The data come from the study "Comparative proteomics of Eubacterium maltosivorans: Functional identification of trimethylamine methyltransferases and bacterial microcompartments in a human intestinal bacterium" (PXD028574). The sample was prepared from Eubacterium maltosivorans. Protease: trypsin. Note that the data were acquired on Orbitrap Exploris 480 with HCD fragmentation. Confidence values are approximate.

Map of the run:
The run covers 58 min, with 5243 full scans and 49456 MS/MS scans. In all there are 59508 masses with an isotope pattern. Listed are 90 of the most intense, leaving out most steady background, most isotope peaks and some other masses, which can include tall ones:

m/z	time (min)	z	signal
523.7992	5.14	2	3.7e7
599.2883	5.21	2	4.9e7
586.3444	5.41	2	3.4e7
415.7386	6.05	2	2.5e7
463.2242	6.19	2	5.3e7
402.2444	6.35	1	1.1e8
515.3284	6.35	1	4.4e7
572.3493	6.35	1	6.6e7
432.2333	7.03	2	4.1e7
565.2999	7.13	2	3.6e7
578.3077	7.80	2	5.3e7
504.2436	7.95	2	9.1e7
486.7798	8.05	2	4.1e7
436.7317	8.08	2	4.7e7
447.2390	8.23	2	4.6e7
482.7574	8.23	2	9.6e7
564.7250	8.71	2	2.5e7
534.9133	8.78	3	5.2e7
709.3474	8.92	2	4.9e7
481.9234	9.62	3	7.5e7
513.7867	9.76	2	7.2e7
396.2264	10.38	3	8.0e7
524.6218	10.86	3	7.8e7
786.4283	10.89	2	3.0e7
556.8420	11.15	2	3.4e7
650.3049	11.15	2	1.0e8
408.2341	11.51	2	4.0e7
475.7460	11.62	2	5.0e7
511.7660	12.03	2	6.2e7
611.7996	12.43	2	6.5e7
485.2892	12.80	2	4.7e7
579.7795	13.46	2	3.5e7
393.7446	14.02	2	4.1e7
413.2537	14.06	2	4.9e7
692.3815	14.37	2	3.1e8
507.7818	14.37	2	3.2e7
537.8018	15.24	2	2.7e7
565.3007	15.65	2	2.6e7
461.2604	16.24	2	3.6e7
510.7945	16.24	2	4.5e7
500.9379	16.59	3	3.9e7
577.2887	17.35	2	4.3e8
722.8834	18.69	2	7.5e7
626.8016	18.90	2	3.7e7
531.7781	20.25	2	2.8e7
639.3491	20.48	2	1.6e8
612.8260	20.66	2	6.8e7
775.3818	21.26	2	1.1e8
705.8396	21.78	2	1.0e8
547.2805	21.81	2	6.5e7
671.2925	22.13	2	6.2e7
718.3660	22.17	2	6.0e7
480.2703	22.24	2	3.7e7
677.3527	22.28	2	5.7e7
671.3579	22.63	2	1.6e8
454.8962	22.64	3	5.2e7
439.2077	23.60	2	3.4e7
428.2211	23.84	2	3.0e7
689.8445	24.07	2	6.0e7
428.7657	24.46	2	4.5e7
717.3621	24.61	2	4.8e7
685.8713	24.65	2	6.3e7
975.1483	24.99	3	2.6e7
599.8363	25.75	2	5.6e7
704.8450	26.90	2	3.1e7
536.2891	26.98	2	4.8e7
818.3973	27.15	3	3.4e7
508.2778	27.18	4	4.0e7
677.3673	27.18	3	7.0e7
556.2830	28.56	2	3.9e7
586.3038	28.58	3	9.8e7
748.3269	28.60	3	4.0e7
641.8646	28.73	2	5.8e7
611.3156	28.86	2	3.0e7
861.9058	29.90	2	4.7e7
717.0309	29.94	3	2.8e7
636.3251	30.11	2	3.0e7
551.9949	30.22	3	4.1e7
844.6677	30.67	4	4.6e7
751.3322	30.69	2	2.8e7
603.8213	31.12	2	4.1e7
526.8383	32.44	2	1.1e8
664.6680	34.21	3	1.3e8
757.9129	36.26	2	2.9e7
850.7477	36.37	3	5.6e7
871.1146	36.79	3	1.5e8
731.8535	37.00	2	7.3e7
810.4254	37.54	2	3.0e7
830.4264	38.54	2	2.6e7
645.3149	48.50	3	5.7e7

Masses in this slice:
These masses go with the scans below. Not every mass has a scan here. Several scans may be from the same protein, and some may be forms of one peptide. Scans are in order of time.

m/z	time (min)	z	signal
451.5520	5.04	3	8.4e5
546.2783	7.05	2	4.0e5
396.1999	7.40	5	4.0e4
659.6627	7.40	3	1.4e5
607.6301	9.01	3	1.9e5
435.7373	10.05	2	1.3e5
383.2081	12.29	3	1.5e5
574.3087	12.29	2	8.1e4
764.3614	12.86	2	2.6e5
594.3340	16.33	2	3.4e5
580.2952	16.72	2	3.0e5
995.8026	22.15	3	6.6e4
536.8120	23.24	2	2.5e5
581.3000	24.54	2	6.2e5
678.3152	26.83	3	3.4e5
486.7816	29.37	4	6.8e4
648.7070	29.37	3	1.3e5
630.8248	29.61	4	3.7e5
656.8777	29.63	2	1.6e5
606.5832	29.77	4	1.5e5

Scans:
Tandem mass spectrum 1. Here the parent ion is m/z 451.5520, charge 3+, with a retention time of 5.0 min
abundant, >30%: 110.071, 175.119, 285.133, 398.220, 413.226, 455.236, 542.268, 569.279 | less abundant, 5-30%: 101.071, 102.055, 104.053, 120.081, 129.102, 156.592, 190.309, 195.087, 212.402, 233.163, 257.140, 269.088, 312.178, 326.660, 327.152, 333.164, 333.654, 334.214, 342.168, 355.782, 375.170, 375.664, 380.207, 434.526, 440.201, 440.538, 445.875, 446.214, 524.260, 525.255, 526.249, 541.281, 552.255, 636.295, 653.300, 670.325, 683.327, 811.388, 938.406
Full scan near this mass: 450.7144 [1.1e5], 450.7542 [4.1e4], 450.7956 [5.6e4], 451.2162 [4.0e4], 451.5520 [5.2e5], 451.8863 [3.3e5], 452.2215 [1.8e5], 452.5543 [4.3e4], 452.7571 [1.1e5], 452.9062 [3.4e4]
Annotation: y1 (175.12); y2 (312.18); y2++ (156.59); y3 (413.23); y4 (542.27); y5 (670.33); b2 (285.13); b3 (398.22); b4 (455.24); b5 (569.28); b6 (683.33); b6++ (342.17); b7 (811.39); y4-H2O (524.26); y5-NH3 (653.30); y5-H2O++ (326.66); y5-NH3++ (327.15); y8-NH3 (938.41); y9-NH3++ (526.25); b3-H2O (380.21); b5-NH3 (552.26); b6-H2O++ (333.16); b6-NH3++ (333.65); a2 (257.14); prec-NH3+++ (445.88); immonium Q (101.07); immonium E (102.06); immonium H (110.07); immonium F (120.08)
Best hit: HFLGNNQETHR
Confidence: very strong
From: Glycosyl hydrolase (CPZ25_017900, A0A4P9CDS0)

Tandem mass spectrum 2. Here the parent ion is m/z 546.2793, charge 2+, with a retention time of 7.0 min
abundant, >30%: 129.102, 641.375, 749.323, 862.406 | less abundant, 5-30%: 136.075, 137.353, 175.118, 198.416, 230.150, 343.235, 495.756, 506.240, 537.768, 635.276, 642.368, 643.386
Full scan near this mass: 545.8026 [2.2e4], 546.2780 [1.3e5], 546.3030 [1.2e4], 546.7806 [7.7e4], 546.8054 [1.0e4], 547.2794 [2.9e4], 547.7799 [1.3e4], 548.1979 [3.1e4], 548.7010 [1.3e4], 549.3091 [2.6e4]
Annotation: y1 (175.12); y4 (506.24); y5 (635.28); y6 (749.32); y7 (862.41); y8++ (495.76); b2 (230.15); b3 (343.24); prec-NH3++ (537.77)
Best hit: TKLNEMAER
Confidence: very strong
From: Glycosyl hydrolase (CPZ25_017900, A0A4P9CDS0)

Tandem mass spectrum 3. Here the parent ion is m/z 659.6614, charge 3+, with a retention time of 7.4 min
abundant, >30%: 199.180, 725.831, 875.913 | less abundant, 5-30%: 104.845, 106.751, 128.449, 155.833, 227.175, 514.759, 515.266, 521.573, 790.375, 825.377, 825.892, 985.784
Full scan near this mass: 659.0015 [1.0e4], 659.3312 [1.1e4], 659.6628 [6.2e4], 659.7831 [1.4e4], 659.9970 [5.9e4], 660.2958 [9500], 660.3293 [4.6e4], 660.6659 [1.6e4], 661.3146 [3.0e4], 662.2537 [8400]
Annotation: y8++ (514.76); y12++ (725.83); y14++ (825.38); y15++ (875.91); b2 (227.18); a2 (199.18)
Best hit: LLTAQGYSDSSEEKHRR
Confidence: strong
From: Glycosyl hydrolase (CPZ25_017900, A0A4P9CDS0)

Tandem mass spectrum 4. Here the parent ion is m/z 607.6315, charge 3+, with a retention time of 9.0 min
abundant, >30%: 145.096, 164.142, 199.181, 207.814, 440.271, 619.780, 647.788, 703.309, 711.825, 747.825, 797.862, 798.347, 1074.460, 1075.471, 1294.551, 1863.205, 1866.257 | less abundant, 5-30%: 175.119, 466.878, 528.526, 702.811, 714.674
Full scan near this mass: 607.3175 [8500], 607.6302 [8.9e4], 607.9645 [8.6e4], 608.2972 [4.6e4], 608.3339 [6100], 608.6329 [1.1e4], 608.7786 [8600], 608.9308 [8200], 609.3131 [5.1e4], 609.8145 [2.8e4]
Annotation: y1 (175.12); y3 (440.27); y9 (1074.46); y11 (1294.55); y11++ (647.79); y12++ (711.83); y14++ (797.86); y12-H2O++ (702.81); y12-NH3++ (703.31); a2 (199.18); y9 M+1 (1075.47)
Best hit: LLTAQGYSDSSEEKHR
Confidence: strong
From: Glycosyl hydrolase (CPZ25_017900, A0A4P9CDS0)

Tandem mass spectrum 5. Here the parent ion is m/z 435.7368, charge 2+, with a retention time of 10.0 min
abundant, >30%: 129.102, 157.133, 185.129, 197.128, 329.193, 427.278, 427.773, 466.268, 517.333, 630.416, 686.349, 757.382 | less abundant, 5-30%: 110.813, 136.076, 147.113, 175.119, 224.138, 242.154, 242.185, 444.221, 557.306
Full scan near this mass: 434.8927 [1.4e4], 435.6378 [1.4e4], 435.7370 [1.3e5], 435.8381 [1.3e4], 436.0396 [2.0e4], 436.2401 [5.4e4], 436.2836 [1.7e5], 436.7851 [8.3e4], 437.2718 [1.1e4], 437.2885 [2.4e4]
Annotation: y1 (175.12); y3 (329.19); y4 (444.22); y5 (557.31); y6 (686.35); y7 (757.38); b2 (185.13); a2 (157.13)
Best hit: IAEIDGPR
Confidence: very strong
From: DUF5714 domain-containing protein (CPZ25_000340, A0A4P9C3I8)

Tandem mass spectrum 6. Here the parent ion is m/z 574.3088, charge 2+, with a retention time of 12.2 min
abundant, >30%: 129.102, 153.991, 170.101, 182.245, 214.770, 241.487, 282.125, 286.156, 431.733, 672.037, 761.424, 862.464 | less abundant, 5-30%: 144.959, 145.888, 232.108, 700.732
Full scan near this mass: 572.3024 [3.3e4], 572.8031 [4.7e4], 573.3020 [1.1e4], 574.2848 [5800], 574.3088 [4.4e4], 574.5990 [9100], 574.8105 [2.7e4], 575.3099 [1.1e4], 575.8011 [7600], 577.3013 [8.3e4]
Annotation: y6 (761.42); y7 (862.46); y7++ (431.73); b2 (286.16)
Best hit: VWTKDELTR
Confidence: strong
From: cysteine-S-conjugate beta-lyase (CPZ25_018570, A0A4P9CER8)

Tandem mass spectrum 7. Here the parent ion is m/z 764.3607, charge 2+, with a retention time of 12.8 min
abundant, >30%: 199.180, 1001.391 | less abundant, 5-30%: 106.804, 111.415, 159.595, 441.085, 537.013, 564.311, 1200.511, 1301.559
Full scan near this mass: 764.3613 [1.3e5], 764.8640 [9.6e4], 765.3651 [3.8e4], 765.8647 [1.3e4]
Annotation: y9 (1001.39); y11 (1200.51); y12 (1301.56); a2 (199.18)
Best hit: LLTAQGYSDSSEEK
Confidence: weak
From: Glycosyl hydrolase (CPZ25_017900, A0A4P9CDS0), if the peptide is right

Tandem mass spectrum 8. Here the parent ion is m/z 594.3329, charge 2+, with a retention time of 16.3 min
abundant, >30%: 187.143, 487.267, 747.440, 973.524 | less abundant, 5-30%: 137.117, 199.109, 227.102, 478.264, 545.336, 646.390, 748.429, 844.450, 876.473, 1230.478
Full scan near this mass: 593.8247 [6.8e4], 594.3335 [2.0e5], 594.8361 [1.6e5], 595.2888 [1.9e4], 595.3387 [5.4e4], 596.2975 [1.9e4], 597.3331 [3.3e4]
Annotation: y5 (545.34); y6 (646.39); y7 (747.44); y8 (876.47); y9 (973.52); y9++ (487.27); y9-H2O++ (478.26); a2 (187.14); int. TP (199.11); int. PE (227.10)
Best hit: ITPETTGIISR
Confidence: very strong
From: Dihydrofolate reductase (CPZ25_015160, A0A4P9CAI2)

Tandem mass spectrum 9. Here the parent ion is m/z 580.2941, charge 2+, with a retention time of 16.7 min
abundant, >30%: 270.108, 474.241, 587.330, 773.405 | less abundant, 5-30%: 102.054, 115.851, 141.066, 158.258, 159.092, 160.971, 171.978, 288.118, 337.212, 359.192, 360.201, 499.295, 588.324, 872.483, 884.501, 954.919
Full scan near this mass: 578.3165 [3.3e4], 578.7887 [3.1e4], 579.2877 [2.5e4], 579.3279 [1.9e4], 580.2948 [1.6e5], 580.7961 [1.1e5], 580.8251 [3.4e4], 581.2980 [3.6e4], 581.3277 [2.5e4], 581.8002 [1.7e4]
Annotation: y3 (360.20); y4 (474.24); y5 (587.33); y6 (773.41); y7 (872.48); b3 (288.12); b2-H2O (141.07); b3-H2O (270.11); immonium E (102.05); immonium W (159.09)
Best hit: GTEVWINGQR
Confidence: very strong
From: Alanine racemase (alr, A0A4P9CAH7)

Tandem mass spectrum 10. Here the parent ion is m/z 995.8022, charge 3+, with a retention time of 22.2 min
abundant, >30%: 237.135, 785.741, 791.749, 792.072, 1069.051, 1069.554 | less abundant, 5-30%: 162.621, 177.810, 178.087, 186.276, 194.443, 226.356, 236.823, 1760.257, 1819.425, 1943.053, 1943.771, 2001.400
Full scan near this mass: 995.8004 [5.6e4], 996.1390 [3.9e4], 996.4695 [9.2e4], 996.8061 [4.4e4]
Annotation: -
Best hit: unidentified

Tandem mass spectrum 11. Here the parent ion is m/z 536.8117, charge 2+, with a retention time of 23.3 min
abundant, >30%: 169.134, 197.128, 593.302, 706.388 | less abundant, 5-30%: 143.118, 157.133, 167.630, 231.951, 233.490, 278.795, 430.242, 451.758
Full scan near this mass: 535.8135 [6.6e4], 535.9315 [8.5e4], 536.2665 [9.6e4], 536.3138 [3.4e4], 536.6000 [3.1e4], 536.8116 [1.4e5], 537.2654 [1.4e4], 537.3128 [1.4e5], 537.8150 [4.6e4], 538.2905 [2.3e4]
Annotation: y4 (430.24); y5 (593.30); y6 (706.39); y8++ (451.76); a2 (143.12); int. PV-CO (169.13); int. PV (197.13)
Best hit: GIPVIYTPGR
Confidence: strong
From: Dihydrofolate reductase (CPZ25_015160, A0A4P9CAI2)

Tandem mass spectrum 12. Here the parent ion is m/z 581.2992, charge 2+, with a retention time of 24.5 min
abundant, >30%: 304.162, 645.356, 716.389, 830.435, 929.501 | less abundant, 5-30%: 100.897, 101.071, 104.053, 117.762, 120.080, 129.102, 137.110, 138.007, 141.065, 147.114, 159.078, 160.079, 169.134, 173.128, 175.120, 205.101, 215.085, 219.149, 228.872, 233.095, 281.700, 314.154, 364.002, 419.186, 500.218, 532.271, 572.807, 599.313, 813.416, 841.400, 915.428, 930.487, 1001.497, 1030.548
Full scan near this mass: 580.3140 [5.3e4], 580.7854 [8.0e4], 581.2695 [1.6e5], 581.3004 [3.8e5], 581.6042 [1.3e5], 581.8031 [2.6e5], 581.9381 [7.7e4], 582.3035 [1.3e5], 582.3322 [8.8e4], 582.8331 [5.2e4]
Annotation: y1 (175.12); y2 (304.16); y3 (419.19); y4 (532.27); y5 (645.36); y6 (716.39); y7 (830.44); y8 (929.50); y9 (1030.55); b2 (233.10); y7-NH3 (813.42); b2-H2O (215.09); b3-H2O (314.15); b5-NH3 (500.22); b8-NH3 (841.40); a2 (205.10); immonium M (104.05)
Best hit: MTVNALIDER
Confidence: very strong
From: Glycosyl hydrolase (CPZ25_017900, A0A4P9CDS0)

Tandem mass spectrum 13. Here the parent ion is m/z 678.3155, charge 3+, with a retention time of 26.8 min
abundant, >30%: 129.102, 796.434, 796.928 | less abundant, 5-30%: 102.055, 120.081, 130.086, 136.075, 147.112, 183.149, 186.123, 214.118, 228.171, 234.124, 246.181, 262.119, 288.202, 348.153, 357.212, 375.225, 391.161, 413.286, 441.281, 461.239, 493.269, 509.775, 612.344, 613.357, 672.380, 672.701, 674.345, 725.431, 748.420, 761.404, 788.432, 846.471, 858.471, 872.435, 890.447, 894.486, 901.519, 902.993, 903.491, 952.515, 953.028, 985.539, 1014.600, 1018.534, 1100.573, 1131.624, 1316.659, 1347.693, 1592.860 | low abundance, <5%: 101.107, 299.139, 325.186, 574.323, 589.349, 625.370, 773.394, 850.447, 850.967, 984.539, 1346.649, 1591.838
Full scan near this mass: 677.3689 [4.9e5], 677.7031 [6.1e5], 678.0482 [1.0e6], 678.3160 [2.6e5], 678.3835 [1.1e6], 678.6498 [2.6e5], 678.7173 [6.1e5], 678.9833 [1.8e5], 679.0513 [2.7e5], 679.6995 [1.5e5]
Annotation: y1 (147.11); y6 (612.34); y7 (725.43); y9 (985.54); y9++ (493.27); y10 (1100.57); y12 (1316.66); b2 (262.12); b3 (391.16); y1-H2O (129.10); y1-NH3 (130.09); a2 (234.12); immonium K (101.11); immonium E (102.06); immonium F (120.08); immonium Y (136.08)
Best hit: NFEYYSEDPYLSGHLAK
Confidence: very strong
From: Glycosyl hydrolase (CPZ25_017900, A0A4P9CDS0)
Apparently also in the isolation window: KVNVPSYLIKEGDTIEVK/3 at m/z 678.05, with b2 (228.17); y2 (246.18); y3 (375.23); b4 (441.28); b6 (625.37); y7 (761.40); b7 (788.43); y8 (890.45); b8 (901.52); b9 (1014.60); y9 (1018.53); y10 (1131.62)

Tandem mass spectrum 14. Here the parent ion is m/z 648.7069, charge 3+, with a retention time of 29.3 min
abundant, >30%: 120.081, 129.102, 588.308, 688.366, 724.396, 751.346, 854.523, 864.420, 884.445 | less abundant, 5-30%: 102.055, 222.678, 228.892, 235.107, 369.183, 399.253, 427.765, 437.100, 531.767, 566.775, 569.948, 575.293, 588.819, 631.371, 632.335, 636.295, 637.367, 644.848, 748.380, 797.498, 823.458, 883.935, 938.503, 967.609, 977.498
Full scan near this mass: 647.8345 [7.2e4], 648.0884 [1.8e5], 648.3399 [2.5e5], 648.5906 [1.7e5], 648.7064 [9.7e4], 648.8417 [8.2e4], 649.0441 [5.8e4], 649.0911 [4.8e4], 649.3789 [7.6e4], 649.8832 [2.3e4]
Annotation: y7 (797.50); y7++ (399.25); y8 (854.52); y8++ (427.77); y9 (967.61); b8 (751.35); b9 (864.42); b10 (977.50); a1 (102.06)
Best hit: EAHAAGVDLILGPGLNIKR
Confidence: strong
From: Glycosyl hydrolase (CPZ25_017900, A0A4P9CDS0)

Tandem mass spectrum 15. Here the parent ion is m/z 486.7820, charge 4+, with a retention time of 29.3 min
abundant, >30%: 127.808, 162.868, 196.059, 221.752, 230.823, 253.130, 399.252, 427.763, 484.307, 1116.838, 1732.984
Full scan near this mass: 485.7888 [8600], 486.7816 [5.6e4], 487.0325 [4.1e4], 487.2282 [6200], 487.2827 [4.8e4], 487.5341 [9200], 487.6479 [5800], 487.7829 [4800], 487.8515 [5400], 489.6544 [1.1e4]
Annotation: y7++ (399.25); y8++ (427.76); y9++ (484.31)
Best hit: EAHAAGVDLILGPGLNIKR
Confidence: weak
From: Glycosyl hydrolase (CPZ25_017900, A0A4P9CDS0), if the peptide is right

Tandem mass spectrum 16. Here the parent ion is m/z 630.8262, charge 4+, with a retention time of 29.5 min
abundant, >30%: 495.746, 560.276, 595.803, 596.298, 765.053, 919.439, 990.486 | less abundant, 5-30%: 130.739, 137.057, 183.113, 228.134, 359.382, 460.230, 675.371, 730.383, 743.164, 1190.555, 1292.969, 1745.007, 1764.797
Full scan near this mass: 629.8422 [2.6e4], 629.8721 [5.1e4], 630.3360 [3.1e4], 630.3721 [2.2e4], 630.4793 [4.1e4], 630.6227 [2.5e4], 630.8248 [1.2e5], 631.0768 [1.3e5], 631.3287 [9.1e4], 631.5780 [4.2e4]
Annotation: y6 (675.37); y8 (919.44); y8++ (460.23); y9 (990.49); y9++ (495.75); y20+++ (765.05); b2 (228.13); int. PYRIEA (730.38)
Best hit: INPYRIEAPYEAIADETGDKVR
Confidence: weak
From: Glycosyl hydrolase (CPZ25_017900, A0A4P9CDS0), if the peptide is right

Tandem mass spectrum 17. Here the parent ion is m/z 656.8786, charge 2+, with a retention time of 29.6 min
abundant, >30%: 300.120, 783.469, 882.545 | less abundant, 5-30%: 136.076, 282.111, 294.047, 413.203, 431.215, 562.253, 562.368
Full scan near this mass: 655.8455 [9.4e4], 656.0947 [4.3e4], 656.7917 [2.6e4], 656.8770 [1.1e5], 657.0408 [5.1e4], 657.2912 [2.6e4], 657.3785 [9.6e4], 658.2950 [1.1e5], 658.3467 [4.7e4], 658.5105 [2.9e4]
Annotation: y7 (783.47); y8 (882.55); b4 (431.22); b3-H2O (300.12); b4-H2O (413.20)
Best hit: DTTIVPVELAVR
Confidence: weak
From: DUF5714 domain-containing protein (CPZ25_000340, A0A4P9C3I8), if the peptide is right

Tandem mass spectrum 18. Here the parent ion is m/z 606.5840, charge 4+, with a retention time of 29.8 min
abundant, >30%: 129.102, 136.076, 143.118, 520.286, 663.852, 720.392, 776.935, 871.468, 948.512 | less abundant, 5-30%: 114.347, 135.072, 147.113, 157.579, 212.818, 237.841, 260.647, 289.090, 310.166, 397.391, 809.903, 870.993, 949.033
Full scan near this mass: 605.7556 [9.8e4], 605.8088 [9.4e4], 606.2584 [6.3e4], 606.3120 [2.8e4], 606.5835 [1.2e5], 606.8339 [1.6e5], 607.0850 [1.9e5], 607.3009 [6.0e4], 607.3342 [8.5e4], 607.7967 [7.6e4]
Annotation: y4 (520.29); y4++ (260.65); y10++ (663.85); y11++ (720.39); y12++ (776.94); b16++ (870.99); a2 (143.12); immonium Y (136.08)
Best hit: GLTEKGDAVLIQRPVYYPFTR
Confidence: strong
From: cysteine-S-conjugate beta-lyase (CPZ25_018570, A0A4P9CER8)

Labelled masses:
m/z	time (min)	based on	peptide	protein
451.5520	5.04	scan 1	HFLGNNQETHR	Glycosyl hydrolase (A0A4P9CDS0)
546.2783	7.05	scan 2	TKLNEMAER	Glycosyl hydrolase (A0A4P9CDS0)
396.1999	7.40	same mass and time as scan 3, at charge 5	LLTAQGYSDSSEEKHRR	Glycosyl hydrolase (A0A4P9CDS0)
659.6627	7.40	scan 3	LLTAQGYSDSSEEKHRR	Glycosyl hydrolase (A0A4P9CDS0)
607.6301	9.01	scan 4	LLTAQGYSDSSEEKHR	Glycosyl hydrolase (A0A4P9CDS0)
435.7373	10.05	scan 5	IAEIDGPR	DUF5714 domain-containing protein (A0A4P9C3I8)
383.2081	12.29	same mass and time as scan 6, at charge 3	VWTKDELTR	cysteine-S-conjugate beta-lyase (A0A4P9CER8)
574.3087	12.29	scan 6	VWTKDELTR	cysteine-S-conjugate beta-lyase (A0A4P9CER8)
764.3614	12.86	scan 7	LLTAQGYSDSSEEK (uncertain)	Glycosyl hydrolase (A0A4P9CDS0), if the peptide is right
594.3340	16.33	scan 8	ITPETTGIISR	Dihydrofolate reductase (A0A4P9CAI2)
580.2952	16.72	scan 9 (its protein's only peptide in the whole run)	GTEVWINGQR	alr (rests on one peptide)
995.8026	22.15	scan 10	unassigned	-
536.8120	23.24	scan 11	GIPVIYTPGR	Dihydrofolate reductase (A0A4P9CAI2)
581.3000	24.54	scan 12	MTVNALIDER	Glycosyl hydrolase (A0A4P9CDS0)
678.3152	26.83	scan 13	NFEYYSEDPYLSGHLAK	Glycosyl hydrolase (A0A4P9CDS0)
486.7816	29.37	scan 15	EAHAAGVDLILGPGLNIKR (uncertain)	Glycosyl hydrolase (A0A4P9CDS0), if the peptide is right
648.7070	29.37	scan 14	EAHAAGVDLILGPGLNIKR	Glycosyl hydrolase (A0A4P9CDS0)
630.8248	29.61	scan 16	INPYRIEAPYEAIADETGDKVR (uncertain)	Glycosyl hydrolase (A0A4P9CDS0), if the peptide is right
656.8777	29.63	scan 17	DTTIVPVELAVR (uncertain)	DUF5714 domain-containing protein (A0A4P9C3I8), if the peptide is right
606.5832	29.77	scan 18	GLTEKGDAVLIQRPVYYPFTR	cysteine-S-conjugate beta-lyase (A0A4P9CER8)

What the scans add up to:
- Scans 1, 2, 3, 4, 12, 13 and 14: 7 peptides of Glycosyl hydrolase (CPZ25_017900, A0A4P9CDS0). These scans cover residues 97-115, 122-138, 155-175, 275-283 and 383-399 of its 873 residues. Scans 7, 15 and 16 may belong here too.
- Scans 6 and 18: 2 peptides of cysteine-S-conjugate beta-lyase (CPZ25_018570, A0A4P9CER8). These scans cover residues 106-126 and 178-186 of its 391 residues.
- Scans 8 and 11: 2 peptides of Dihydrofolate reductase (CPZ25_015160, A0A4P9CAI2). These scans cover residues 90-99 and 234-244 of its 344 residues.